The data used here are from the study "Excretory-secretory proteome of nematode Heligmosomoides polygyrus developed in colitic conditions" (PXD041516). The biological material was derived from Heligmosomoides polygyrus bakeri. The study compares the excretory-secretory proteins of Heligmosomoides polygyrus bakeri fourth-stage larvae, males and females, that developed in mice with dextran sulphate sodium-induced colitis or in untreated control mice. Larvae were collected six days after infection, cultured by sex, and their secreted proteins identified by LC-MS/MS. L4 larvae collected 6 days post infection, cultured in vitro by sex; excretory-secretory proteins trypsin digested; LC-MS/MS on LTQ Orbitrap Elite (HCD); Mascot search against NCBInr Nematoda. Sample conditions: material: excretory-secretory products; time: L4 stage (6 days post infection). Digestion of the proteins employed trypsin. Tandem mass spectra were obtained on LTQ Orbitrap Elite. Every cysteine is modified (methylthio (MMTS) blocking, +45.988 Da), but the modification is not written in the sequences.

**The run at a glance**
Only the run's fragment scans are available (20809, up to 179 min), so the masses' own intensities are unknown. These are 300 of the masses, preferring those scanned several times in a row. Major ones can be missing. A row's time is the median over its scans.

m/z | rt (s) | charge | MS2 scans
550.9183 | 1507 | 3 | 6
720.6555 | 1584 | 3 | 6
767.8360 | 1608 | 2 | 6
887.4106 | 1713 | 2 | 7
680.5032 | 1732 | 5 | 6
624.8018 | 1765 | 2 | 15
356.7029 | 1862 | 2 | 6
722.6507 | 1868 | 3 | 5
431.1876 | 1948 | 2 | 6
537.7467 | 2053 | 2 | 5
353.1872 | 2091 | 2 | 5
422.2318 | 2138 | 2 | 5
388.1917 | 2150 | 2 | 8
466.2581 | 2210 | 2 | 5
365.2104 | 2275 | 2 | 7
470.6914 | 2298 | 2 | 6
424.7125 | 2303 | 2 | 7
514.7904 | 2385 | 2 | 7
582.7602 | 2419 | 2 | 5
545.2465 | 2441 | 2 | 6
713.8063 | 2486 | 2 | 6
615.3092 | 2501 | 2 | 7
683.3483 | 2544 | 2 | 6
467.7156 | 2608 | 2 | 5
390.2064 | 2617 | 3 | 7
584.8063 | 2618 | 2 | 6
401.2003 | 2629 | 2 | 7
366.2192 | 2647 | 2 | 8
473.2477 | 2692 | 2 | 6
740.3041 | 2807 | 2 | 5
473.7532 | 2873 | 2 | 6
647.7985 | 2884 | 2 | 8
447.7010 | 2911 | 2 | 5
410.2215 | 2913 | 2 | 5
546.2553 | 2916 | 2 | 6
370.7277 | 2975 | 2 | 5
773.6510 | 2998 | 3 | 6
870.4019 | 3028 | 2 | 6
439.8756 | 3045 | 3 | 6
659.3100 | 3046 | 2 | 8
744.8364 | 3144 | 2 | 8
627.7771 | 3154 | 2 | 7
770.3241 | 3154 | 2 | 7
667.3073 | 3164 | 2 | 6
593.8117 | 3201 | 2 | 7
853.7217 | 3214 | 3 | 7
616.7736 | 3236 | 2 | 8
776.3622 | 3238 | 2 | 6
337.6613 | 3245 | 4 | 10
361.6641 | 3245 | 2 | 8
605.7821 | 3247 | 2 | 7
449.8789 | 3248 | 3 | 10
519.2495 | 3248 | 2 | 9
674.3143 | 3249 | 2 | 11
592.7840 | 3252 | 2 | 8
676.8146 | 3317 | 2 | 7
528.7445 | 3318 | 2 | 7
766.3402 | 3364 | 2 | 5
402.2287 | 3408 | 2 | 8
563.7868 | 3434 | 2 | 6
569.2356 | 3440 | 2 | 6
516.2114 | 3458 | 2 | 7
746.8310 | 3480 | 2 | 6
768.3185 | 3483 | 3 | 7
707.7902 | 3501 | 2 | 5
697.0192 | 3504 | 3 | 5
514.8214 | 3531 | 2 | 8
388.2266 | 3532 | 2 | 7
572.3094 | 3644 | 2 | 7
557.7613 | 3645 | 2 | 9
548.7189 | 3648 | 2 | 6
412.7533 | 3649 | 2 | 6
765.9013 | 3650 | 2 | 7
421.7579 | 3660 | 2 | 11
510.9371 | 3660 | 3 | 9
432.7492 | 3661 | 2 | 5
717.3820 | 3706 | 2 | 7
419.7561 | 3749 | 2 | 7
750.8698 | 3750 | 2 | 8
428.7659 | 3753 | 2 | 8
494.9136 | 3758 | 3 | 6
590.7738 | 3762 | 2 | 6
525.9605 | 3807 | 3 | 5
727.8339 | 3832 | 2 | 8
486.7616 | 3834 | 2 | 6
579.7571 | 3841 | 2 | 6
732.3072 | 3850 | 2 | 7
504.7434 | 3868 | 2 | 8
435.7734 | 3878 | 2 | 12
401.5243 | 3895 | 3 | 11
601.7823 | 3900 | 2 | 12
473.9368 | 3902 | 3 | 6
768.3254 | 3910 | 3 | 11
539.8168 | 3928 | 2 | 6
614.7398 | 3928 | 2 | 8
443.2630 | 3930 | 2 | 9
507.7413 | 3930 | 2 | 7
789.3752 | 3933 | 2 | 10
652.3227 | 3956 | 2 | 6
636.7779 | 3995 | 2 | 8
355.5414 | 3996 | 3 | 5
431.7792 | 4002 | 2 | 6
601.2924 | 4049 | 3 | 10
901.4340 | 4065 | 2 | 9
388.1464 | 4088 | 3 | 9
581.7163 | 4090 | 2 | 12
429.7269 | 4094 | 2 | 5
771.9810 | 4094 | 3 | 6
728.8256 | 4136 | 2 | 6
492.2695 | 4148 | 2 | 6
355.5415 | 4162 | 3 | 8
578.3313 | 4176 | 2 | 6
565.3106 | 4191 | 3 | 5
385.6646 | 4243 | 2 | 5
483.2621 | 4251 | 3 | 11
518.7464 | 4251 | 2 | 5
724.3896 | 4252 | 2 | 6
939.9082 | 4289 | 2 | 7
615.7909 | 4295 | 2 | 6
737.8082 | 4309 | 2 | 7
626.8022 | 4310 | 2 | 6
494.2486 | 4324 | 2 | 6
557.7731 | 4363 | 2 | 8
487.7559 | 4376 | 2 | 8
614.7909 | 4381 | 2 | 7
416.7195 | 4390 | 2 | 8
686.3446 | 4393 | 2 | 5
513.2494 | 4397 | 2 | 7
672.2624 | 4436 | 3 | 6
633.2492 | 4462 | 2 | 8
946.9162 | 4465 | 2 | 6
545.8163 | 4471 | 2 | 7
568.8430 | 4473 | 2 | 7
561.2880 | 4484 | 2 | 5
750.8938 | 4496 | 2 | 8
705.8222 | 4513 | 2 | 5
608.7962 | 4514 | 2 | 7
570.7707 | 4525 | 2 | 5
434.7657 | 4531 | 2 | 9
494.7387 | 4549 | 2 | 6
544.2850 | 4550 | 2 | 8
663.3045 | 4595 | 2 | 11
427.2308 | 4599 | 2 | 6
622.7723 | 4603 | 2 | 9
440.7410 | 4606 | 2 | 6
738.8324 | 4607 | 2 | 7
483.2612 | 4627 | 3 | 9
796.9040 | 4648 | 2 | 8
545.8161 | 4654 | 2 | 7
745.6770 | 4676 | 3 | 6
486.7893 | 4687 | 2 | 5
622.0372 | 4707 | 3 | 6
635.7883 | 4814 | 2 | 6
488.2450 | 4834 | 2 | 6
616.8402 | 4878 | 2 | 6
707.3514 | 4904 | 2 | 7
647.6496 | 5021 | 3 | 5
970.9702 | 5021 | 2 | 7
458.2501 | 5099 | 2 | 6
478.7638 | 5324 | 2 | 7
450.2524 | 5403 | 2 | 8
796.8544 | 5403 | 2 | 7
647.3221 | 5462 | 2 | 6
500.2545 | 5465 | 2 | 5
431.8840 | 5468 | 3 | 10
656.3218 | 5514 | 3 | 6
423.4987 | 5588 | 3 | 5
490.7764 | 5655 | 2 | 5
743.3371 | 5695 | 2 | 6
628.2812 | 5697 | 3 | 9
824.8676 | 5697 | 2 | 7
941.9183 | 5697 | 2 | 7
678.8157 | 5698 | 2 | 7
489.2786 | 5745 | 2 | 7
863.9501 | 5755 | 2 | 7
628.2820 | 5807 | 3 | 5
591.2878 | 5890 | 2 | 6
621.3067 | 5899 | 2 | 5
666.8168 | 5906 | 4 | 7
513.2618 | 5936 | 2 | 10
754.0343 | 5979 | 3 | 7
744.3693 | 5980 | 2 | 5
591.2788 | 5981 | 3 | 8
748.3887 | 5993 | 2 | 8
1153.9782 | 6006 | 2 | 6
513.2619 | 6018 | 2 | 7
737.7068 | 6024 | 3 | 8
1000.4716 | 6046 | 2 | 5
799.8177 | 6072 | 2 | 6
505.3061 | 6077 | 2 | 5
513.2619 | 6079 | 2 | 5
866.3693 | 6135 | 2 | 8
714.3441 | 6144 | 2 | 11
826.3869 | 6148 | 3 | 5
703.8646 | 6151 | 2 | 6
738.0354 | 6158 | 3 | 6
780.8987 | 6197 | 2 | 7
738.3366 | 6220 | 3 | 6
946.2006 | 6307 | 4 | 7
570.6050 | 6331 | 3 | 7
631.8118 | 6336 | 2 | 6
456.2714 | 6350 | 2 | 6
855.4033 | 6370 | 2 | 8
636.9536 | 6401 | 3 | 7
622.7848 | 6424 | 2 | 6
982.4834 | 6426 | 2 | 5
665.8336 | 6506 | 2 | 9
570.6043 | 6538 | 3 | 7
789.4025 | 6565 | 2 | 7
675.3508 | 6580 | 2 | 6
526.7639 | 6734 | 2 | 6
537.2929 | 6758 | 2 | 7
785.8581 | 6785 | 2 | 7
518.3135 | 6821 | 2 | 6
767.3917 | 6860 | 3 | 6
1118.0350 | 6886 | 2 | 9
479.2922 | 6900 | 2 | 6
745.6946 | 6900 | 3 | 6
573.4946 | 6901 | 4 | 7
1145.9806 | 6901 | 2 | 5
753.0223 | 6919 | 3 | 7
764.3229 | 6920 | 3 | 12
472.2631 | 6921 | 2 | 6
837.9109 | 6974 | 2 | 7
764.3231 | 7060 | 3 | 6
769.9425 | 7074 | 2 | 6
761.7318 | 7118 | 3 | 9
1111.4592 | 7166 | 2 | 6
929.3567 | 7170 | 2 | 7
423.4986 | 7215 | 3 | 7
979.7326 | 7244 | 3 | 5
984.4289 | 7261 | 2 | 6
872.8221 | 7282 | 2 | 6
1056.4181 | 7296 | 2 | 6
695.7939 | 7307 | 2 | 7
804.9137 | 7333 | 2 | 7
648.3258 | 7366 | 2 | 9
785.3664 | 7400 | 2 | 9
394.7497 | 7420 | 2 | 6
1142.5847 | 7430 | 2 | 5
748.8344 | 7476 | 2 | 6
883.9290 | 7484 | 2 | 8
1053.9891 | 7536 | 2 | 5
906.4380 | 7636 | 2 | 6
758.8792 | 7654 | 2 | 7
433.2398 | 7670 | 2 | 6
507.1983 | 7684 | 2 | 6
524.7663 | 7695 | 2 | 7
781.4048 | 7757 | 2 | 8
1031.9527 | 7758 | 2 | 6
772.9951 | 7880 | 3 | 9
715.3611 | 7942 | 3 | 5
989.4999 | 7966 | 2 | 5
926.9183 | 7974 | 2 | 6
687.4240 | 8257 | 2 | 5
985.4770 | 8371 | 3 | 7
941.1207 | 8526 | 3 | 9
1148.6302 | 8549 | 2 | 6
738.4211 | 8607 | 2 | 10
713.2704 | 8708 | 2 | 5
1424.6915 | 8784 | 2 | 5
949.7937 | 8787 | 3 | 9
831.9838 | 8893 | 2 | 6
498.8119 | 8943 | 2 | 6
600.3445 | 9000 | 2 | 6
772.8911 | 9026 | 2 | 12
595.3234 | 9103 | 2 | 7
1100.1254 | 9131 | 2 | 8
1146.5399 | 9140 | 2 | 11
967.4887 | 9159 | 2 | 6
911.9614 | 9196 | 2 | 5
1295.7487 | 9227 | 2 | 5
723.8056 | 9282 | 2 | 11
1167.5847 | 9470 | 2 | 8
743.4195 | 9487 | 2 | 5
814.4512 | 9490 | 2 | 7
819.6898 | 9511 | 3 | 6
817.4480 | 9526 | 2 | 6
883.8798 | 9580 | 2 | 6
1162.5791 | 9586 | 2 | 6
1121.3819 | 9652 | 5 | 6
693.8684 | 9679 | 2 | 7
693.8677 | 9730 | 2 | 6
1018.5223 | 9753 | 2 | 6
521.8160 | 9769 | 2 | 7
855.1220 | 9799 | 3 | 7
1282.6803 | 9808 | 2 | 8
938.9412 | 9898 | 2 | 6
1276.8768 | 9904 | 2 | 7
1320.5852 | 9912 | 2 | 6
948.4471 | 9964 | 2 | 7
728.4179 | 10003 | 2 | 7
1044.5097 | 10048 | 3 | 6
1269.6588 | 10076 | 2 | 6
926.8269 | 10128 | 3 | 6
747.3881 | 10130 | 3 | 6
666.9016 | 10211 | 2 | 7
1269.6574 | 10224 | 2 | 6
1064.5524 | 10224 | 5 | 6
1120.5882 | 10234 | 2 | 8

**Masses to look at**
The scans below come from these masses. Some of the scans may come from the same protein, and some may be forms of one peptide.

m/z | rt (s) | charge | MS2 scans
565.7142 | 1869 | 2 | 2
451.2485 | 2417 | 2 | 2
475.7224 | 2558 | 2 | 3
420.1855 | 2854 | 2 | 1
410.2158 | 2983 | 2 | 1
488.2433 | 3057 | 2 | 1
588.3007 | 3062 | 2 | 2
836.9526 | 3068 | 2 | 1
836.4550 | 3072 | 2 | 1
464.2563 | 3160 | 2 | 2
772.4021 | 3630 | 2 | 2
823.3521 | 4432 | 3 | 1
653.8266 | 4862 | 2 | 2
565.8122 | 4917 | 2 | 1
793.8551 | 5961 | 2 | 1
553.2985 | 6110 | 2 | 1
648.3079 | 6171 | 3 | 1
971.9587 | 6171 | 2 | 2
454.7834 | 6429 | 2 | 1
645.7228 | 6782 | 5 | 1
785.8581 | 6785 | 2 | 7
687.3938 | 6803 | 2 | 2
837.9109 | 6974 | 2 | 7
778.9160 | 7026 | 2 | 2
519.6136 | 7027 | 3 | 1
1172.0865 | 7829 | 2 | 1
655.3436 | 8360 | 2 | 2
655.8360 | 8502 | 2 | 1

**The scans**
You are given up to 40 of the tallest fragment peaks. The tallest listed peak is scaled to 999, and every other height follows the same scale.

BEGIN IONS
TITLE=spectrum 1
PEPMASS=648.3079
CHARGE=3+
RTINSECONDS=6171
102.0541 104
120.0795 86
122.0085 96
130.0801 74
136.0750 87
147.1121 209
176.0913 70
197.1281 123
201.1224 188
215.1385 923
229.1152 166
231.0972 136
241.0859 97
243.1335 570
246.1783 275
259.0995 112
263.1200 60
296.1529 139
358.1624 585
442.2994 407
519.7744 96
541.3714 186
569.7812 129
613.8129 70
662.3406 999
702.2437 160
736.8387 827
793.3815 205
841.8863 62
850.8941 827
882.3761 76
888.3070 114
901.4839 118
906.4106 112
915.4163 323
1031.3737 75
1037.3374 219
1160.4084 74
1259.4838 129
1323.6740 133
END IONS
Peak annotations: 147.11 y1; 246.18 y2; 442.30 y4; 541.37 y5; 901.48 y8; 519.77 y9(2+); 613.81 y11(2+); 1323.67 y12; 662.34 y12(2+); 736.84 y13(2+); 793.38 y14(2+); 850.89 y15(2+); 915.42 y16(2+); 243.13 b2; 358.16 b3; 841.89 y15-18(2+); 906.41 y16-18(2+); 215.14 a2; 197.13 VP internal; 102.05 E immonium
Suggested sequence: LEDICPSTHNMDVPVVK
Certainty: 0.99
Could also be: n/a

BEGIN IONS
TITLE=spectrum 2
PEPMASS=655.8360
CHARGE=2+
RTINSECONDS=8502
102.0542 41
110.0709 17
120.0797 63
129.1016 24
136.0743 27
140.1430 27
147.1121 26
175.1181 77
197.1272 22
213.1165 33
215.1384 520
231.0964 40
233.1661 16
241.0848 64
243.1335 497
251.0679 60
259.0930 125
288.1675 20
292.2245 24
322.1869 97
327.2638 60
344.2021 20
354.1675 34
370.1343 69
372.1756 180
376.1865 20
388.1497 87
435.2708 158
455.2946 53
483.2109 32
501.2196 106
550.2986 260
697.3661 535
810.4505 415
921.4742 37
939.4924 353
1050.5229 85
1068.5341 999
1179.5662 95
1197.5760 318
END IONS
Peak annotations: 175.12 y1; 322.19 y2; 435.27 y3; 550.30 y4; 697.37 y5; 810.45 y6; 939.49 y7; 1068.53 y8; 1197.58 y9; 243.13 b2; 372.18 b3; 501.22 b4; 921.47 y7-18; 1050.52 y8-18; 1179.57 y9-18; 354.17 b3-18; 483.21 b4-18; 215.14 a2; 231.10 Q[+0.9840]E-28 internal; 259.09 Q[+0.9840]E internal; 376.19 LFD internal; 102.05 E immonium; 120.08 F immonium
Suggested sequence: IQ[+0.9840]EELFDIFR
Certainty: 0.99
Could also be: n/a

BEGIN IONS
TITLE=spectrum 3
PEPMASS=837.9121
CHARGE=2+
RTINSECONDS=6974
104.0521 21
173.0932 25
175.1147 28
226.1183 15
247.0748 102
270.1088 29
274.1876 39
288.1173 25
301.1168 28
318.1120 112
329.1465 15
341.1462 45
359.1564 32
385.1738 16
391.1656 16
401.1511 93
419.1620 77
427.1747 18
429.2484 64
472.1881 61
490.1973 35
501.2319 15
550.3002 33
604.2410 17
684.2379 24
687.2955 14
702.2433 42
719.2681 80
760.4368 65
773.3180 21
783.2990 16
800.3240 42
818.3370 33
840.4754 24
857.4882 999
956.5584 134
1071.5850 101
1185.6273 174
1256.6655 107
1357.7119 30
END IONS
Peak annotations: 274.19 y2; 550.30 y4; 760.44 y6; 857.49 y7; 429.25 y7(2+); 956.56 y8; 1071.59 y9; 1185.63 y10; 1256.67 y11; 1357.71 y12; 247.07 b2; 318.11 b3; 419.16 b4; 490.20 b5; 604.24 b6; 719.27 b7; 818.34 b8; 401.15 b4-18; 472.19 b5-18; 702.24 b7-17; 800.32 b8-18; 391.17 a4; 173.09 AT internal; 270.11 DAT-18 internal; 288.12 DAT internal; 301.12 AND internal; 329.15 NDV internal; 359.16 DATA internal; 104.05 M immonium
Suggested sequence: MDATANDVPPLFEVR
Certainty: 0.99
Could also be: n/a

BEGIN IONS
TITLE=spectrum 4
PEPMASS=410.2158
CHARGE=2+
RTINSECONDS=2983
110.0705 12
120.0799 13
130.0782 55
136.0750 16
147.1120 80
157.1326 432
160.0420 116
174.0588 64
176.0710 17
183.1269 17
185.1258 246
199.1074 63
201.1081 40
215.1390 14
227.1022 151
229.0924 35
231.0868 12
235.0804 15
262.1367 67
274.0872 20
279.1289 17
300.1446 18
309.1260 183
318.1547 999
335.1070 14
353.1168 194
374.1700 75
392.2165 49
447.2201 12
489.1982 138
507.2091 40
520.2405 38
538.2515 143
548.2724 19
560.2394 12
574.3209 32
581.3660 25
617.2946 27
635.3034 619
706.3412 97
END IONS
Peak annotations: 147.11 y1; 262.14 y2; 538.25 y4; 635.30 y5; 318.15 y5(2+); 706.34 y6; 185.13 b2; 520.24 y4-18; 617.29 y5-18; 157.13 a2; 199.11 PE-28 internal; 227.10 PE internal; 374.17 PEF internal; 489.20 PEFD internal; 120.08 F immonium
Suggested sequence: LAPEFDK
Certainty: 0.75
Could also be: n/a

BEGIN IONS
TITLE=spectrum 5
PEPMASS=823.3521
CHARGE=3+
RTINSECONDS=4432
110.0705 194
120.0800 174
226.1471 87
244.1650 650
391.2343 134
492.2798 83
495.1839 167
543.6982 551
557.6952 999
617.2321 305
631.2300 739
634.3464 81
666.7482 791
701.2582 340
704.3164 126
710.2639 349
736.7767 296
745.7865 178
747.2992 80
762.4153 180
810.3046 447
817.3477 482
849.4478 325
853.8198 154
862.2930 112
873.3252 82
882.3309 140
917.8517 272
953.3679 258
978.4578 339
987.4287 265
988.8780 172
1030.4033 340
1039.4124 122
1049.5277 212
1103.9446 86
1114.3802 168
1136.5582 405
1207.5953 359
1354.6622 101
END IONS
Peak annotations: 244.17 y2; 391.23 y3; 492.28 y4; 762.42 y8; 849.45 y9; 1049.53 y11; 1136.56 y12; 1207.60 y13; 1354.66 y14; 987.43 y19(2+); 704.32 y20(3+); 495.18 b4; 862.29 b7; 1114.38 b9; 557.70 b9(2+); 631.23 b10(2+); 666.75 b11(2+); 710.26 b12(2+); 745.79 b13(2+); 810.30 b14(2+); 853.82 b15(2+); 882.33 b16(2+); 917.85 b17(2+); 953.37 b18(2+); 988.88 b19(2+); 1039.41 b20(2+); 701.26 b12-18(2+); 736.78 b13-18(2+); 873.33 b16-18(2+); 1030.40 b20-18(2+); 1103.94 b21-18(2+); 817.35 precursor-18(3+); 110.07 H immonium; 120.08 F immonium
Suggested sequence: [+42.0106]-ADEHHDDDHFASAESGAAATFPK
Certainty: 0.99
Could also be: n/a

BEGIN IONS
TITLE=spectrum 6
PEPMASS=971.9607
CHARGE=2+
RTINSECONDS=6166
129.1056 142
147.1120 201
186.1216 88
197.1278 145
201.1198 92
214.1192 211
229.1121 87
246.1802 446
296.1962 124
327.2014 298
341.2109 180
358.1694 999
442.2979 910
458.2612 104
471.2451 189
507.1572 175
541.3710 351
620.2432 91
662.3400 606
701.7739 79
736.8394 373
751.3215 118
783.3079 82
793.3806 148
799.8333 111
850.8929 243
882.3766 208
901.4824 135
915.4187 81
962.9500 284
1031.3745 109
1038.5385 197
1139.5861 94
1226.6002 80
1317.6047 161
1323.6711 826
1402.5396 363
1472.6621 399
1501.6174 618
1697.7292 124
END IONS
Same neutral mass as scan 1, in a different charge state and at about the same time. Shared peaks include that scan's y5, y8, y12, y12(2+), y13(2+), y14(2+), y15(2+) and y16(2+).
Peak annotations: 147.11 y1; 246.18 y2; 442.30 y4; 541.37 y5; 901.48 y8; 1038.54 y9; 1139.59 y10; 1226.60 y11; 1323.67 y12; 662.34 y12(2+); 1472.66 y13; 736.84 y13(2+); 793.38 y14(2+); 850.89 y15(2+); 915.42 y16(2+); 471.25 b4; 620.24 b5; 1402.54 b12; 701.77 b12(2+); 1501.62 b13; 799.83 b14(2+); 1697.73 b15; 962.95 precursor-18(2+); 197.13 VP internal; 296.20 VPV internal; 507.16 EDIC internal
Suggested sequence: LEDICPSTHNMDVPVVK
Certainty: 0.99
Could also be: n/a

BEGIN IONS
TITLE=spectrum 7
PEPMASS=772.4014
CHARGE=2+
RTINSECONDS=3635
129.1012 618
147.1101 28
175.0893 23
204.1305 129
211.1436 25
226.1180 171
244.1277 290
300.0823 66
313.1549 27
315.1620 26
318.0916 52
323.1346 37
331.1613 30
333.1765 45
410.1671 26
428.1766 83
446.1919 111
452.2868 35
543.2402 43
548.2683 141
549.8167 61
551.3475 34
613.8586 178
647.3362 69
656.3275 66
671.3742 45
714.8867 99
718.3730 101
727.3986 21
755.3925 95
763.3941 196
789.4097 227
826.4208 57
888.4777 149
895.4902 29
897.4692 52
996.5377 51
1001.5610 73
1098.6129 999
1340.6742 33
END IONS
Peak annotations: 147.11 y1; 204.13 y2; 333.18 y3; 548.27 y5; 647.34 y6; 718.37 y7; 789.41 y8; 888.48 y9; 1001.56 y10; 1098.61 y11; 549.82 y11(2+); 613.86 y12(2+); 671.37 y13(2+); 714.89 y14(2+); 318.09 b3; 446.19 b4; 543.24 b5; 656.33 b6; 755.39 b7; 826.42 b8; 897.47 b9; 996.54 b10; 1340.67 b13; 129.10 y1-18; 315.16 y3-18; 300.08 b3-18; 428.18 b4-18; 727.40 a7; 763.39 precursor-18(2+); 211.14 PI internal; 244.13 DK internal; 331.16 SDK internal; 452.29 PIVAA internal
Suggested sequence: DSDKPIVAAVTNEGK
Certainty: 0.99
Could also be: n/a

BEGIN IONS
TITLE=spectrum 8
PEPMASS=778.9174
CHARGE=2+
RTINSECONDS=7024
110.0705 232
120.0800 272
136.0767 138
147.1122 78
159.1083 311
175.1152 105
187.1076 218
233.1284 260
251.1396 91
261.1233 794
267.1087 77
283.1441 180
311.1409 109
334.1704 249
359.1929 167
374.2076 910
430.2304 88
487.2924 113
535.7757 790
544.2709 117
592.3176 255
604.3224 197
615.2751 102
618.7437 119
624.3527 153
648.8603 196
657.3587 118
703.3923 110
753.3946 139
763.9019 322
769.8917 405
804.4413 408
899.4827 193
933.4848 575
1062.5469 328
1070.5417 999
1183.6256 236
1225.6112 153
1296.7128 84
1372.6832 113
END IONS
Peak annotations: 604.32 y6; 703.39 y7; 804.44 y8; 933.48 y9; 1070.54 y10; 535.78 y10(2+); 1183.63 y11; 592.32 y11(2+); 1296.71 y12; 648.86 y12(2+); 261.12 b2; 374.21 b3; 487.29 b4; 624.35 b5; 753.39 b6; 233.13 a2; 267.11 HE internal; 110.07 H immonium; 120.08 F immonium
Suggested sequence: [+26.0157]-SFLIHETVGMAGIR
Certainty: 0.80
Could also be: n/a

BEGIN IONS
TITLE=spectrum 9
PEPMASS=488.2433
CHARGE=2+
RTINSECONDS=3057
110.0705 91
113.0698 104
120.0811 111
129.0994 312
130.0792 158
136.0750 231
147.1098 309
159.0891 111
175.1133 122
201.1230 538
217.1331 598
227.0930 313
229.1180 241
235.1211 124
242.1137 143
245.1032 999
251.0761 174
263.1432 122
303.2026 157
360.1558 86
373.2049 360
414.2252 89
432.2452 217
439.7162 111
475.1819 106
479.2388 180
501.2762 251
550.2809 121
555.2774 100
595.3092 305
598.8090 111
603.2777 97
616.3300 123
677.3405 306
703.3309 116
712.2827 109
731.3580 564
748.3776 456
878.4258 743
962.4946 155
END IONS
Peak annotations: 373.20 y3; 616.33 y5; 731.36 y6; 878.43 y7; 439.72 y7(2+); 360.16 b3; 475.18 b4; 603.28 b5; 217.13 a2; 479.24 precursor-18(2+); 120.08 F immonium
Suggested sequence: PFDDKPEK
Certainty: 0.99
Could also be: n/a

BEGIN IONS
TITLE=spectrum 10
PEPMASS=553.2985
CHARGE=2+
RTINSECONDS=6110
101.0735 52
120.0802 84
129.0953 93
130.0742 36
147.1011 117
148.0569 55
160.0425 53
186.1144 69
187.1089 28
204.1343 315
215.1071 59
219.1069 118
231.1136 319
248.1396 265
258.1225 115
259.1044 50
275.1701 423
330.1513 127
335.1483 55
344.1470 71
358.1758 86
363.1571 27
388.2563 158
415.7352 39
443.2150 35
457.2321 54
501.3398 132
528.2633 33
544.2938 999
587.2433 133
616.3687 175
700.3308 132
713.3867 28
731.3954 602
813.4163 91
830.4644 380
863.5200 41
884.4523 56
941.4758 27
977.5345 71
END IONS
Peak annotations: 204.13 y2; 275.17 y3; 388.26 y4; 501.34 y5; 616.37 y6; 731.40 y7; 830.46 y8; 415.74 y8(2+); 977.53 y9; 187.11 y2-17; 713.39 y7-18; 258.12 b2-18; 358.18 b3-17; 587.24 b5-18; 700.33 b6-18; 813.42 b7-18; 884.45 b8-18; 941.48 b9-18; 248.14 a2; 544.29 precursor-18(2+); 344.15 DDL internal; 443.22 VDDL internal; 457.23 DDLL internal; 120.08 F immonium
Suggested sequence: QFVDDLLAGK
Certainty: 0.99
Could also be: n/a

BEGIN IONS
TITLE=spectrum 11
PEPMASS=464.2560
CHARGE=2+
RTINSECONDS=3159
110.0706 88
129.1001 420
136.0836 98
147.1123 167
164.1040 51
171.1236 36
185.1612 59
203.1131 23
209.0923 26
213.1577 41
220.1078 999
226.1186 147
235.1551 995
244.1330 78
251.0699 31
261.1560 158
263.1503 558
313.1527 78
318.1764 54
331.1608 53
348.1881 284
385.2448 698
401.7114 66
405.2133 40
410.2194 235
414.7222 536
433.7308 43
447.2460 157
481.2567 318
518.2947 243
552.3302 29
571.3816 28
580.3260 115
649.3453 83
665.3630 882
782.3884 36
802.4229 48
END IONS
Peak annotations: 147.11 y1; 261.16 y2; 348.19 y3; 518.29 y5; 665.36 y6; 802.42 y7; 401.71 y7(2+); 263.15 b2; 410.22 b3; 481.26 b4; 580.33 b5; 244.13 y2-17; 331.16 y3-17; 649.35 b6-18; 235.16 a2; 552.33 a5; 405.21 FAVS internal; 110.07 H immonium
Suggested sequence: [+26.0157]-VHFAVSNK
Certainty: 0.90
Could also be: n/a

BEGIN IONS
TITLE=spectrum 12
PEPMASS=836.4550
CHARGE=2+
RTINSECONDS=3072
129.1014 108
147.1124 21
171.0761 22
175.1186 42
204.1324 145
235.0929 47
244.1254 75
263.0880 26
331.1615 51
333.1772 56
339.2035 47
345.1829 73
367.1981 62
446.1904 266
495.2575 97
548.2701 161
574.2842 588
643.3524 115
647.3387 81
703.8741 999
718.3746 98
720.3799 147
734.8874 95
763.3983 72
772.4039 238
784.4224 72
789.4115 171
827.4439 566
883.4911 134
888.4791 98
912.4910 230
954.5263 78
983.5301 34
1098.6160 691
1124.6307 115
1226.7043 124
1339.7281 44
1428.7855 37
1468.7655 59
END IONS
Against scan 7, this peptide measures about 128.11 Da heavier. The peaks in common include scan 7's y2, y3, y5, y6, y7, y8, y9 and y11. Shifted by that mass: that scan's b3 to 446.19 (b4 here), b6 to 784.42 (b7 here), b7 to 883.49 (b8 here), b8 to 954.53 (b9 here), b10 to 1124.63 (b11 here).
Peak annotations: 147.11 y1; 204.13 y2; 333.18 y3; 548.27 y5; 647.34 y6; 718.37 y7; 789.41 y8; 888.48 y9; 1098.62 y11; 1226.70 y12; 772.40 y15(2+); 331.16 b3; 446.19 b4; 574.28 b5; 784.42 b7; 883.49 b8; 954.53 b9; 1124.63 b11; 1339.73 b13; 1468.77 b14; 734.89 b14(2+); 763.40 b15(2+); 129.10 y1-18; 827.44 precursor-18(2+)
Suggested sequence: KDSDKPIVAAVTNEGK
Certainty: 0.90
Could also be: n/a

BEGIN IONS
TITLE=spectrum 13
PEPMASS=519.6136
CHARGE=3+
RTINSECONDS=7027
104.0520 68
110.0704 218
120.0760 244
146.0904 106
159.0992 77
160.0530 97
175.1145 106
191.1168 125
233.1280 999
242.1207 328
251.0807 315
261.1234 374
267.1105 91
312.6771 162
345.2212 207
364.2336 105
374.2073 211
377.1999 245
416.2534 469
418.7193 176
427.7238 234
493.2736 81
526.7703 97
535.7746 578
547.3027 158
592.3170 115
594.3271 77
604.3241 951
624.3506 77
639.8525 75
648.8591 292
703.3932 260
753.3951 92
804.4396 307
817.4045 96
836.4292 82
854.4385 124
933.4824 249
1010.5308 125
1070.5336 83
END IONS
Peak annotations: 345.22 y3; 547.30 y5; 604.32 y6; 703.39 y7; 804.44 y8; 933.48 y9; 1070.53 y10; 535.77 y10(2+); 592.32 y11(2+); 648.86 y12(2+); 261.12 b2; 374.21 b3; 624.35 b5; 312.68 b5(2+); 753.40 b6; 377.20 b6(2+); 854.44 b7; 427.72 b7(2+); 1010.53 b9; 526.77 y10-18(2+); 639.85 y12-18(2+); 836.43 b7-18; 418.72 b7-18(2+); 233.13 a2; 267.11 HE internal; 364.23 LIH internal; 493.27 LIHE internal; 104.05 M immonium; 110.07 H immonium
Suggested sequence: [+26.0157]-SFLIHETVGMAGIR
Certainty: 0.70
Could also be: n/a

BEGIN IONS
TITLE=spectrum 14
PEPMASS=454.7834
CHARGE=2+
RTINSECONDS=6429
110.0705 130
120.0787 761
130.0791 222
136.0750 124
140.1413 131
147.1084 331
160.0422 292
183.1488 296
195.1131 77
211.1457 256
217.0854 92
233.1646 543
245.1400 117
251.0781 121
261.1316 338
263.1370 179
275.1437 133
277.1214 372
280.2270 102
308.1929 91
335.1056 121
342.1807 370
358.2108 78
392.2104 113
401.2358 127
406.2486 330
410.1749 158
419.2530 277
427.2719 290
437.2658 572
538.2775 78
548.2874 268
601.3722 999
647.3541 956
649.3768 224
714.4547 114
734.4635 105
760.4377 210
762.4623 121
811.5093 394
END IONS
Peak annotations: 601.37 y5; 714.45 y6; 811.51 y7; 195.11 b2; 308.19 b3; 649.38 b6; 762.46 b7; 734.46 a7; 342.18 PPF internal; 358.21 PFL internal; 120.08 F immonium
Suggested sequence: PPLPPFLK
Certainty: 0.95
Could also be: n/a

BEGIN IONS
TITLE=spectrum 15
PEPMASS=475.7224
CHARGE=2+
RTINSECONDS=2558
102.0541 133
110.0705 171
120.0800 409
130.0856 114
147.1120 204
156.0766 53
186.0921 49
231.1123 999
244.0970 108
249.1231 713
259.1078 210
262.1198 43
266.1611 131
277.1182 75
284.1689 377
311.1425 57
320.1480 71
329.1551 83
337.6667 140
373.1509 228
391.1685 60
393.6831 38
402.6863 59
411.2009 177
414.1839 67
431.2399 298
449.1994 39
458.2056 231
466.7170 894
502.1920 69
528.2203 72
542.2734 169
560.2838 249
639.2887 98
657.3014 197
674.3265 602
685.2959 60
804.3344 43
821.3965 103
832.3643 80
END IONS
Peak annotations: 147.11 y1; 284.17 y2; 431.24 y3; 560.28 y4; 674.33 y5; 337.67 y5(2+); 821.40 y6; 411.20 y6(2+); 277.12 b2; 804.33 b6; 130.09 y1-17; 266.16 y2-18; 542.27 y4-18; 657.30 y5-17; 329.16 y5-17(2+); 402.69 y6-17(2+); 259.11 b2-18; 373.15 b3-18; 502.19 b4-18; 102.05 a1; 249.12 a2; 466.72 precursor-18(2+); 262.12 FN internal; 528.22 NEFH internal; 110.07 H immonium; 120.08 F immonium
Suggested sequence: EFNEFHK
Certainty: 0.99
Could also be: n/a

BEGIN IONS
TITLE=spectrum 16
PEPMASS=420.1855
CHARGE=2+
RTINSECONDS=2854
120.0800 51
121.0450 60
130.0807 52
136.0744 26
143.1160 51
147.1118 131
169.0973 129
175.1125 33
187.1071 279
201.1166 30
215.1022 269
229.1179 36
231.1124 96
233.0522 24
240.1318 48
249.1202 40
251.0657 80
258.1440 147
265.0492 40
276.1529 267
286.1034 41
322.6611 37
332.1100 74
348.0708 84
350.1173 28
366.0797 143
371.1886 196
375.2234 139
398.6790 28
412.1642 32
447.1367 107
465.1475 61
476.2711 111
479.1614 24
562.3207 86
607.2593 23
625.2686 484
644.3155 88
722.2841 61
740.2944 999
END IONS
Peak annotations: 147.11 y1; 276.15 y2; 375.22 y3; 476.27 y4; 625.27 y5; 740.29 y6; 215.10 b2; 465.15 b4; 258.14 y2-18; 607.26 y5-18; 722.28 y6-18; 447.14 b4-18; 187.11 a2; 229.12 VE internal; 332.11 CTV-18 internal; 348.07 DCT-18 internal; 350.12 CTV internal; 366.08 DCT internal; 479.16 CTVE internal
Suggested sequence: VDCTVEK
Certainty: 0.99
Could also be: n/a

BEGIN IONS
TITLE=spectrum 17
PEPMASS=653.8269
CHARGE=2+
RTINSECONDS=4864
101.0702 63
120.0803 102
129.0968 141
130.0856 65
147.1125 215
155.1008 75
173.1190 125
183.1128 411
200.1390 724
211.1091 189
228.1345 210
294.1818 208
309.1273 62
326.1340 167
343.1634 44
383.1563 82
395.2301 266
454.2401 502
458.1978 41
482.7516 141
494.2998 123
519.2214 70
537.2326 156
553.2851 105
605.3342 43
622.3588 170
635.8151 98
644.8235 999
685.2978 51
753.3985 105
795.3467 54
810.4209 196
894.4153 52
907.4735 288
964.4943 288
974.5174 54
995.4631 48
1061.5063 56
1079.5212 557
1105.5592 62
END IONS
Peak annotations: 147.11 y1; 294.18 y2; 395.23 y3; 494.30 y4; 622.36 y5; 753.40 y6; 810.42 y7; 907.47 y8; 454.24 y8(2+); 964.49 y9; 482.75 y9(2+); 1079.52 y10; 228.13 b2; 343.16 b3; 685.30 b7; 130.09 y1-17; 605.33 y5-17; 1061.51 y10-18; 211.11 b2-17; 326.13 b3-17; 383.16 b4-17; 537.23 b6-17; 795.35 b8-18; 894.42 b9-18; 995.46 b10-18; 101.07 a1; 200.14 a2; 644.82 precursor-18(2+); 120.08 F immonium
Suggested sequence: QVDGPGMQVTFK
Certainty: 0.99
Could also be: n/a

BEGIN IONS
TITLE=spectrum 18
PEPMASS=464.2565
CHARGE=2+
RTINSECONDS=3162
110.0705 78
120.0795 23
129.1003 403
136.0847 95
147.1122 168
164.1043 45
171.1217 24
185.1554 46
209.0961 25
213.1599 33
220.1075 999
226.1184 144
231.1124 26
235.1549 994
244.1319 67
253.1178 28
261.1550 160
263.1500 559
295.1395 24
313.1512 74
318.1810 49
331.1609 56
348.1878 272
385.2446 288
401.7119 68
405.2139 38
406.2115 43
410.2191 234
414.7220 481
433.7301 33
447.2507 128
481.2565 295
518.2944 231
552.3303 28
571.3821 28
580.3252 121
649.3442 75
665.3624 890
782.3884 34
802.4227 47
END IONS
Same precursor as scan 11 and at about the same time. The peaks in common include scan 11's b5, y1, y2, y3, y5, y6, y7 and y7(2+).
Peak annotations: 147.11 y1; 261.16 y2; 348.19 y3; 447.25 y4; 518.29 y5; 665.36 y6; 802.42 y7; 401.71 y7(2+); 263.15 b2; 410.22 b3; 481.26 b4; 580.33 b5; 244.13 y2-17; 331.16 y3-17; 649.34 b6-18; 235.15 a2; 552.33 a5; 318.18 FAV internal; 405.21 FAVS internal; 110.07 H immonium; 120.08 F immonium
Suggested sequence: [+26.0157]-VHFAVSNK
Certainty: 0.90
Could also be: n/a

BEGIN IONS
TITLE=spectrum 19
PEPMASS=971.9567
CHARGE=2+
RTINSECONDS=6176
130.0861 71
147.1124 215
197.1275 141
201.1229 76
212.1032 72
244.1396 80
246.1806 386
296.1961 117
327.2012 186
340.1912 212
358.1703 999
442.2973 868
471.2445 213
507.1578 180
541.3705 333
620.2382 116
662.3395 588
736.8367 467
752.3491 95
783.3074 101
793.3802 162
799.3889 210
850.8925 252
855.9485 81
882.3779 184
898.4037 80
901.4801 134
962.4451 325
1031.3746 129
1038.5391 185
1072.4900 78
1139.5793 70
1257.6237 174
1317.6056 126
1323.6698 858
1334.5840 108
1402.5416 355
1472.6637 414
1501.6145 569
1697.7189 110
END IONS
Same neutral mass as scan 1, in a different charge state and at about the same time. Shared peaks include scan 1's y4, y5, y8, y12, y12(2+), y13(2+), y14(2+) and y15(2+).
Peak annotations: 147.11 y1; 246.18 y2; 442.30 y4; 541.37 y5; 901.48 y8; 1038.54 y9; 1139.58 y10; 1323.67 y12; 662.34 y12(2+); 1472.66 y13; 736.84 y13(2+); 793.38 y14(2+); 850.89 y15(2+); 471.24 b4; 620.24 b5; 1402.54 b12; 1501.61 b13; 1697.72 b15; 130.09 y1-17; 197.13 VP internal; 296.20 VPV internal; 507.16 EDIC internal
Suggested sequence: LEDICPSTHNMDVPVVK
Certainty: 0.99
Could also be: n/a

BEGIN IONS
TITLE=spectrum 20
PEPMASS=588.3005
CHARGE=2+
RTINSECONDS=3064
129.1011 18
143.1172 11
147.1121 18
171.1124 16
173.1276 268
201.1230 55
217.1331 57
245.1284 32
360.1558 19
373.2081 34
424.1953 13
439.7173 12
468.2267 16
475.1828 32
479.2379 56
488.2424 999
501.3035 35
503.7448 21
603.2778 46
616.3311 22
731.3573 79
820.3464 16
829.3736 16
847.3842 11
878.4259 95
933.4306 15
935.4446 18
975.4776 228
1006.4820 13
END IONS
Compared with scan 9, the neutral mass is about 200.11 Da heavier. Recurring here: scan 9's y3, y5, y6, y7 and y7(2+).
Peak annotations: 147.11 y1; 373.21 y3; 501.30 y4; 616.33 y5; 731.36 y6; 878.43 y7; 439.72 y7(2+); 975.48 y8; 488.24 y8(2+); 201.12 b2; 129.10 y1-18; 479.24 y8-18(2+); 173.13 a2; 217.13 PF-28 internal; 245.13 PF internal; 360.16 PFD internal; 475.18 PFDD internal; 603.28 PFDDK internal
Suggested sequence: SIPFDDKPEK
Certainty: 0.99
Could also be: n/a

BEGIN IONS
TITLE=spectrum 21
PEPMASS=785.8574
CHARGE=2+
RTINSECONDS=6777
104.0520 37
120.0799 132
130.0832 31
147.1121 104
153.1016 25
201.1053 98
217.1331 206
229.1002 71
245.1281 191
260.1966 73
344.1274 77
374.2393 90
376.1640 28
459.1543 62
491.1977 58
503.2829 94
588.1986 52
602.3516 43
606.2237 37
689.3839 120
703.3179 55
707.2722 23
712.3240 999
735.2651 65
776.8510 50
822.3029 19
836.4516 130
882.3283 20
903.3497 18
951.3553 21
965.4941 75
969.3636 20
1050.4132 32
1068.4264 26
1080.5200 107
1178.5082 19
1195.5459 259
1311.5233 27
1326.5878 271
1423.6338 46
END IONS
Peak annotations: 147.11 y1; 260.20 y2; 374.24 y3; 503.28 y4; 602.35 y5; 689.38 y6; 836.45 y7; 965.49 y8; 1080.52 y9; 1195.55 y10; 1326.59 y11; 1423.63 y12; 712.32 y12(2+); 245.13 b2; 376.16 b3; 491.20 b4; 606.22 b5; 735.27 b6; 882.33 b7; 969.36 b8; 1068.43 b9; 1311.52 b11; 1178.51 y10-17; 703.32 y12-18(2+); 951.36 b8-18; 1050.41 b9-18; 217.13 a2; 707.27 a6; 776.85 precursor-18(2+); 201.11 PM-28 internal; 229.10 PM internal; 344.13 PMD internal; 459.15 PMDD internal; 588.20 PMDDE internal; 104.05 M immonium; 120.08 F immonium
Suggested sequence: FPMDDEFSVENLK
Certainty: 0.99
Could also be: n/a

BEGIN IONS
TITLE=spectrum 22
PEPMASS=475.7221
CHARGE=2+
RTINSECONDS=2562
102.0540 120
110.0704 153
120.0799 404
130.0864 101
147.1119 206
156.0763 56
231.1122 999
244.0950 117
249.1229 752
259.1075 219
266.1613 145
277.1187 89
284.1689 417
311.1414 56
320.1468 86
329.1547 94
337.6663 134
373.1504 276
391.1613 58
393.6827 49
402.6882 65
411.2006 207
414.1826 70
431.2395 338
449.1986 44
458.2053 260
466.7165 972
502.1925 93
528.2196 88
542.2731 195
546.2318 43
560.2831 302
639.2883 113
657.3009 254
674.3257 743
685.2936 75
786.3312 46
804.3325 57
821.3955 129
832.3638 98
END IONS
Same precursor as scan 15 and at about the same time. Recurring here: scan 15's y1, y2, y3, y4, y5, y5(2+), y6 and y6(2+).
Peak annotations: 147.11 y1; 284.17 y2; 431.24 y3; 560.28 y4; 674.33 y5; 337.67 y5(2+); 821.40 y6; 411.20 y6(2+); 277.12 b2; 391.16 b3; 804.33 b6; 130.09 y1-17; 266.16 y2-18; 542.27 y4-18; 657.30 y5-17; 329.15 y5-17(2+); 402.69 y6-17(2+); 259.11 b2-18; 373.15 b3-18; 502.19 b4-18; 102.05 a1; 249.12 a2; 466.72 precursor-18(2+); 244.10 NE internal; 528.22 NEFH internal; 110.07 H immonium; 120.08 F immonium
Suggested sequence: EFNEFHK
Certainty: 0.99
Could also be: n/a

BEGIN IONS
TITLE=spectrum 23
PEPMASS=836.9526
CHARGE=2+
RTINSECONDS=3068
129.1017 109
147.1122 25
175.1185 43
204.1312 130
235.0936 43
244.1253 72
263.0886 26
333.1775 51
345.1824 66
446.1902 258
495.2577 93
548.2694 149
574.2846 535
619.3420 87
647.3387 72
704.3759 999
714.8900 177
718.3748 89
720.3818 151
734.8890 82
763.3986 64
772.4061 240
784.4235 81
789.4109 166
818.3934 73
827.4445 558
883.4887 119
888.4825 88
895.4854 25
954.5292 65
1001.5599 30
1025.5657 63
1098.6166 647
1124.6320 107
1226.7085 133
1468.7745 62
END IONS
Peak annotations: 147.11 y1; 204.13 y2; 333.18 y3; 548.27 y5; 647.34 y6; 718.37 y7; 789.41 y8; 888.48 y9; 1001.56 y10; 1098.62 y11; 1226.71 y12; 714.89 y14(2+); 772.41 y15(2+); 446.19 b4; 574.28 b5; 784.42 b7; 883.49 b8; 954.53 b9; 1025.57 b10; 1124.63 b11; 1468.77 b14; 734.89 b14(2+); 763.40 b15(2+); 129.10 y1-18; 827.44 precursor-18(2+)
Suggested sequence: KDSDKPIVAAVTNEGK selected as M+1
Certainty: 0.99
Could also be: n/a

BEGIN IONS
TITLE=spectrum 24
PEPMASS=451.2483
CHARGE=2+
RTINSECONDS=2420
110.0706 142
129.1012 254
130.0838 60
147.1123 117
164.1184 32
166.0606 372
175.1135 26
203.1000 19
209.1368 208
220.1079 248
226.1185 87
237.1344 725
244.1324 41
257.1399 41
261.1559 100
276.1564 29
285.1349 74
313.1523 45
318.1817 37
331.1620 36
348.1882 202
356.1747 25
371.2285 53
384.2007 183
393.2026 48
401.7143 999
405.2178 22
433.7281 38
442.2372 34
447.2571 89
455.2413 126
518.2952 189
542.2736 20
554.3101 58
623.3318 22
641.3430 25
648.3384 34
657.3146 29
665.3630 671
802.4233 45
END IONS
Relative to scan 11, the neutral mass is about 26.02 Da lighter. Shared peaks include scan 11's y1, y2, y3, y5, y6, y7 and y7(2+). Moved by the same mass: scan 11's b2 to 237.13, b3 to 384.20, b4 to 455.24, b5 to 554.31.
Peak annotations: 147.11 y1; 261.16 y2; 348.19 y3; 447.26 y4; 518.30 y5; 665.36 y6; 802.42 y7; 401.71 y7(2+); 237.13 b2; 384.20 b3; 455.24 b4; 554.31 b5; 641.34 b6; 129.10 y1-18; 244.13 y2-17; 331.16 y3-17; 648.34 y6-17; 393.20 y7-17(2+); 623.33 b6-18; 257.14 HF-28 internal; 285.13 HF internal; 318.18 FAV internal; 356.17 HFA internal; 110.07 H immonium
Suggested sequence: VHFAVSNK
Certainty: 0.99
Could also be: n/a

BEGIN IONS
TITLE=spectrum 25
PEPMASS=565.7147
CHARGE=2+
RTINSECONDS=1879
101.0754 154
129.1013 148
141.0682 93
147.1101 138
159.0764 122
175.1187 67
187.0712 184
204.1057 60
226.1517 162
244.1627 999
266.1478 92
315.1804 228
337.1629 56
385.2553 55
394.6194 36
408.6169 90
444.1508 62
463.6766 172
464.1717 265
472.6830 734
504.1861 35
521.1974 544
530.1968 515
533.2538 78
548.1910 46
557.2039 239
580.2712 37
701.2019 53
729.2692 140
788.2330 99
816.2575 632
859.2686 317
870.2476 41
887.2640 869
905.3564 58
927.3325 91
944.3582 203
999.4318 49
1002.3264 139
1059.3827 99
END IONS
Peak annotations: no ion series assigned
Suggested sequence: no reliable match

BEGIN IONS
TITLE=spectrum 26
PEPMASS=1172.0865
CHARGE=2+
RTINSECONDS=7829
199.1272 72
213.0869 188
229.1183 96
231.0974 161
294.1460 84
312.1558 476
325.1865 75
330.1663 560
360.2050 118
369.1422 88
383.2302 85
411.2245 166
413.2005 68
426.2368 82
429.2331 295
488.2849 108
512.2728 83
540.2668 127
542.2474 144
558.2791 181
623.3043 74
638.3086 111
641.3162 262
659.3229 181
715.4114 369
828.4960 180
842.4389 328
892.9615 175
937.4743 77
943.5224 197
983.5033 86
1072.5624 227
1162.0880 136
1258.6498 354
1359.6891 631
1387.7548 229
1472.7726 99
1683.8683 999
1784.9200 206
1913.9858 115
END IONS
Peak annotations: 488.28 y4; 715.41 y7; 828.50 y8; 943.52 y9; 1072.56 y10; 1258.65 y11; 1359.69 y12; 1472.77 y13; 1683.87 y15; 842.44 y15(2+); 1784.92 y16; 892.96 y16(2+); 231.10 b2; 330.17 b3; 429.23 b4; 558.28 b5; 659.32 b6; 983.50 b9; 213.09 b2-18; 312.16 b3-18; 411.22 b4-18; 540.27 b5-18; 641.32 b6-18; 229.12 VE internal; 325.19 PNI internal; 426.24 TPNI internal
Suggested sequence: ETVVETPNITWEDIGGLQNVK selected as M+1
Certainty: 0.90
Could also be: n/a

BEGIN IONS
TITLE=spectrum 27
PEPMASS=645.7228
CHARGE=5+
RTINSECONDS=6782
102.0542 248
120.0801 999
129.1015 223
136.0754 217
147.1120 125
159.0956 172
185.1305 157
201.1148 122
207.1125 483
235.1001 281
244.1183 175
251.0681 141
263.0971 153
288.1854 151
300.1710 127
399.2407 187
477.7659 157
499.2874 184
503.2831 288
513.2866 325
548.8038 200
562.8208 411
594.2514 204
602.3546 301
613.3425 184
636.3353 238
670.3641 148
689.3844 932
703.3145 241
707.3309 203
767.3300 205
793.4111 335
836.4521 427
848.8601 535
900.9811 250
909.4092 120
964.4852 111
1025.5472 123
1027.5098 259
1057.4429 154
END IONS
Peak annotations: 147.11 y1; 503.28 y4; 602.35 y5; 689.38 y6; 836.45 y7; 477.77 b9(2+); 513.29 b10(2+); 562.82 b11(2+); 613.34 b12(2+); 670.36 b13(2+); 900.98 b17(2+); 129.10 y1-18; 703.31 y12-18(2+); 102.05 E immonium; 120.08 F immonium
Suggested sequence: KDSDKPIVAAVTNEGKFPMDDEFSVENLK selected as M+1
Certainty: 0.90
Could also be: n/a

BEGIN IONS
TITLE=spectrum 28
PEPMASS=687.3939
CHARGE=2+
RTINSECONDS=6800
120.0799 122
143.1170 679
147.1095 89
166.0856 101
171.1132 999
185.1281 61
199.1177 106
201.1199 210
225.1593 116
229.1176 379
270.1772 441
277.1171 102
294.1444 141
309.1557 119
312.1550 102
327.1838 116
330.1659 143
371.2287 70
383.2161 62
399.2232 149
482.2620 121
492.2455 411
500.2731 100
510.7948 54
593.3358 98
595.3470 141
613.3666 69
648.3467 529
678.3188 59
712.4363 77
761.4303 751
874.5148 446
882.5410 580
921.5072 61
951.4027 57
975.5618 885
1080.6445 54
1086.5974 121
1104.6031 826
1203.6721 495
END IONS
Peak annotations: 166.09 y1; 294.14 y2; 492.25 y4; 648.35 y5; 761.43 y6; 874.51 y7; 975.56 y8; 1104.60 y9; 1203.67 y10; 171.11 b2; 399.22 b4; 500.27 b5; 882.54 b8; 1080.64 b10; 277.12 y2-17; 1086.60 y9-18; 593.34 y10-18(2+); 482.26 b5-18; 595.35 b6-18; 143.12 a2; 371.23 a4; 229.12 VE internal; 312.16 VET-18 internal; 330.17 VET internal; 120.08 F immonium
Suggested sequence: AVVETLLRPTQF
Certainty: 0.99
Could also be: n/a

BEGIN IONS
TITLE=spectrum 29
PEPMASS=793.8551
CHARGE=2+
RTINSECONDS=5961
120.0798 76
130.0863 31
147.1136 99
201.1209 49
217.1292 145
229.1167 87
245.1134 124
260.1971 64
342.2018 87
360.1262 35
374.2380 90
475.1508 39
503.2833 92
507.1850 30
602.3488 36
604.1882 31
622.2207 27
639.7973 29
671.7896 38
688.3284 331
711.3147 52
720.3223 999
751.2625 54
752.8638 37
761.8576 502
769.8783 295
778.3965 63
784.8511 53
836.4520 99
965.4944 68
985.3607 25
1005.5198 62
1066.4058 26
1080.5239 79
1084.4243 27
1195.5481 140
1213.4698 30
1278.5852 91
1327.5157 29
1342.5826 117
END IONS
Against scan 21, the neutral mass is about 16.00 Da heavier. Recurring here: scan 21's y2, y3, y4, y5, y7, y8, y9 and y10. Moved by the same mass: that scan's b4 to 507.19, b5 to 622.22, b6 to 751.26, b8 to 985.36, b9 to 1084.42.
Peak annotations: 147.11 y1; 260.20 y2; 374.24 y3; 503.28 y4; 602.35 y5; 836.45 y7; 965.49 y8; 1080.52 y9; 1195.55 y10; 1342.58 y11; 671.79 y11(2+); 720.32 y12(2+); 507.19 b4; 622.22 b5; 751.26 b6; 985.36 b8; 1084.42 b9; 1213.47 b10; 1327.52 b11; 130.09 y1-17; 1278.59 y11-64; 639.80 y11-64(2+); 711.31 y12-18(2+); 1066.41 b9-18; 761.86 precursor-64(2+); 784.85 precursor-18(2+); 229.12 VE internal; 475.15 PM[+15.9949]DD internal; 604.19 PM[+15.9949]DDE internal; 120.08 F immonium
Suggested sequence: FPM[+15.9949]DDEFSVENLK
Certainty: 0.99
Could also be: n/a

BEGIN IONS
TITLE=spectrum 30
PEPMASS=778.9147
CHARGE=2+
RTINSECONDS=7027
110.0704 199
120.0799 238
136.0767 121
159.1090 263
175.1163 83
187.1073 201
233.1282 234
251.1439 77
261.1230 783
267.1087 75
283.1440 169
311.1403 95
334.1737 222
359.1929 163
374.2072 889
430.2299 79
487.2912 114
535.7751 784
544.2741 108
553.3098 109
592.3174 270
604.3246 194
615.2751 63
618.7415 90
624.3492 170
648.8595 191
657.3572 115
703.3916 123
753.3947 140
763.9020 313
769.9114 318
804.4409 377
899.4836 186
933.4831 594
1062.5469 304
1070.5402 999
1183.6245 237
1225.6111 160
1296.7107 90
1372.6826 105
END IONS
Peak annotations: 175.12 y1; 604.32 y6; 703.39 y7; 804.44 y8; 933.48 y9; 1070.54 y10; 535.78 y10(2+); 1183.62 y11; 592.32 y11(2+); 1296.71 y12; 648.86 y12(2+); 261.12 b2; 374.21 b3; 487.29 b4; 624.35 b5; 753.39 b6; 233.13 a2; 769.91 precursor-18(2+); 267.11 HE internal; 110.07 H immonium; 120.08 F immonium
Suggested sequence: [+26.0157]-SFLIHETVGMAGIR
Certainty: 0.85
Could also be: n/a

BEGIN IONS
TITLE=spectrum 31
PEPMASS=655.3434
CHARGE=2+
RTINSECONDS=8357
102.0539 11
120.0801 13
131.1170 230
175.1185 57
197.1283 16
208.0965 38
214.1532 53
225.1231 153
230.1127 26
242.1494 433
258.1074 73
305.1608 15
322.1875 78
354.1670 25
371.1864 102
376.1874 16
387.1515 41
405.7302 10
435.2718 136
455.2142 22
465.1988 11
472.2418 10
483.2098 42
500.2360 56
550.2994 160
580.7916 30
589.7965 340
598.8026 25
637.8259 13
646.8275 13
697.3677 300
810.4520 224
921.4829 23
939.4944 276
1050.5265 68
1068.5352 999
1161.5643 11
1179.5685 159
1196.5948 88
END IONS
Compared with scan 2, this peptide measures about 0.99 Da lighter. Recurring here: that scan's y1, y2, y3, y4, y5, y6, y7 and y8. Shifted by that mass: that scan's b2 to 242.15, b4 to 500.24, y9 to 1196.59.
Peak annotations: 175.12 y1; 322.19 y2; 435.27 y3; 550.30 y4; 697.37 y5; 810.45 y6; 405.73 y6(2+); 939.49 y7; 1068.54 y8; 1196.59 y9; 598.80 y9(2+); 242.15 b2; 500.24 b4; 305.16 y2-17; 921.48 y7-18; 1050.53 y8-18; 1179.57 y9-17; 589.80 y9-18(2+); 225.12 b2-17; 354.17 b3-17; 483.21 b4-17; 214.15 a2; 472.24 a4; 646.83 precursor-17(2+); 230.11 QE-28 internal; 258.11 QE internal; 376.19 LFD internal; 387.15 QEE internal; 102.05 E immonium; 120.08 F immonium
Suggested sequence: IQEELFDIFR
Certainty: 0.99
Could also be: n/a

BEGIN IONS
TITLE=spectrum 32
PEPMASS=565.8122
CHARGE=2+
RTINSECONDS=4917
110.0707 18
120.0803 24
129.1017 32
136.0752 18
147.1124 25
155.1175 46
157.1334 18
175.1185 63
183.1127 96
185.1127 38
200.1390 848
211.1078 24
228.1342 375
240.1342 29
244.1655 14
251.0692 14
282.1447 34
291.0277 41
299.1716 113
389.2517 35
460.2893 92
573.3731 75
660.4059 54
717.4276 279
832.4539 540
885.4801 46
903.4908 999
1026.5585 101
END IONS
Peak annotations: 175.12 y1; 389.25 y3; 460.29 y4; 573.37 y5; 660.41 y6; 717.43 y7; 832.45 y8; 903.49 y9; 228.13 b2; 299.17 b3; 885.48 y9-18; 211.11 b2-17; 282.14 b3-17; 200.14 a2
Suggested sequence: NLADGSIATLR
Certainty: 0.99
Could also be: n/a

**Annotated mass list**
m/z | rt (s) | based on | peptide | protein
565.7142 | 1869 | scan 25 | unknown | -
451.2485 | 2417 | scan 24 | VHFAVSNK | protein disulfide-isomerase (A0A183G8Y5)
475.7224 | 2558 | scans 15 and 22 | EFNEFHK | DUF148 domain-containing protein (A0A183F1W0)
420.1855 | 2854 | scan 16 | VDCTVEK | protein disulfide-isomerase (A0A183G8Y5)
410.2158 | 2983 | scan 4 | LAPEFDK (uncertain) | protein disulfide-isomerase (A0A183G8Y5), if the peptide is right
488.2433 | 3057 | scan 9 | PFDDKPEK | DUF148 domain-containing protein (A0A183F1W0)
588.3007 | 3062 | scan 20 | SIPFDDKPEK | DUF148 domain-containing protein (A0A183F1W0)
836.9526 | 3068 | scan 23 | KDSDKPIVAAVTNEGK selected as M+1 | protein disulfide-isomerase (A0A183G8Y5)
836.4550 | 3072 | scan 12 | KDSDKPIVAAVTNEGK | protein disulfide-isomerase (A0A183G8Y5)
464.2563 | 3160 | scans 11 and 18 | [+26.0157]-VHFAVSNK | protein disulfide-isomerase (A0A183G8Y5)
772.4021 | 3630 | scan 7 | DSDKPIVAAVTNEGK | protein disulfide-isomerase (A0A183G8Y5)
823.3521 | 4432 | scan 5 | [+42.0106]-ADEHHDDDHFASAESGAAATFPK | Eukaryotic translation initiation factor 5A (A0A183FUA7)
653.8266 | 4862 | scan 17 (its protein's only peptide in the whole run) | QVDGPGMQVTFK | SCP domain-containing protein (A0A8L8KMQ6) (rests on one peptide)
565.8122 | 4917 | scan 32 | NLADGSIATLR | PGM_PMM_IV domain-containing protein (A0A183FU52)
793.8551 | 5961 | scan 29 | FPM[+15.9949]DDEFSVENLK | protein disulfide-isomerase (A0A183G8Y5)
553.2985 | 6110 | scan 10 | QFVDDLLAGK | protein disulfide-isomerase (A0A183G8Y5)
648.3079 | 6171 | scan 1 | LEDICPSTHNMDVPVVK | Eukaryotic translation initiation factor 5A (A0A183FUA7)
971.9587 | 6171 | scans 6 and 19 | LEDICPSTHNMDVPVVK | Eukaryotic translation initiation factor 5A (A0A183FUA7)
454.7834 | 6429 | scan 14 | PPLPPFLK | DUF148 domain-containing protein (A0A183F1W0)
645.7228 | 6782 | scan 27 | KDSDKPIVAAVTNEGKFPMDDEFSVENLK selected as M+1 | protein disulfide-isomerase (A0A183G8Y5)
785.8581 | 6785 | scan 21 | FPMDDEFSVENLK | protein disulfide-isomerase (A0A183G8Y5)
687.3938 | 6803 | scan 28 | AVVETLLRPTQF | PGM_PMM_IV domain-containing protein (A0A183FU52)
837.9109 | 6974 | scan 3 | MDATANDVPPLFEVR | protein disulfide-isomerase (A0A183G8Y5)
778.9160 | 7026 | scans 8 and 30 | [+26.0157]-SFLIHETVGMAGIR | protein disulfide-isomerase (A0A183G8Y5)
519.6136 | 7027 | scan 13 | [+26.0157]-SFLIHETVGMAGIR (uncertain) | protein disulfide-isomerase (A0A183G8Y5), if the peptide is right
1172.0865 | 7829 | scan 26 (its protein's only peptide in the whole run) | ETVVETPNITWEDIGGLQNVK selected as M+1 | vesicle-fusing ATPase (A0A3P7Z3S7) (rests on one peptide)
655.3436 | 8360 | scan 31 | IQEELFDIFR | DUF148 domain-containing protein (A0A183F1W0)
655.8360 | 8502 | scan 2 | IQ[+0.9840]EELFDIFR | DUF148 domain-containing protein (A0A183F1W0)

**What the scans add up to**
- Scans 1, 5, 6 and 19: 2 peptides of Eukaryotic translation initiation factor 5A (HPBE_LOCUS11751, A0A183FUA7). These scans cover residues 2-24 and 73-89 of its 156 residues.
- Scans 2, 9, 14, 15, 20, 22 and 31: 5 peptides of DUF148 domain-containing protein (A0A183F1W0). These scans cover residues 55-62, 80-89, 105-111 and 150-159 of its 168 residues.
- Scans 3, 7, 10, 11, 12, 16, 18, 21, 23, 24, 27, 29 and 30: 9 peptides of protein disulfide-isomerase (HPBE_LOCUS18372, A0A183G8Y5). These scans cover residues 33-39, 181-194, 241-248, 264-302 and 364-378 of its 432 residues. Scans 4, 8 and 13 may belong here too.
- Scans 28 and 32: 2 peptides of PGM_PMM_IV domain-containing protein (HPBE_LOCUS11680, A0A183FU52). These scans cover residues 100-110 and 148-159 of its 165 residues.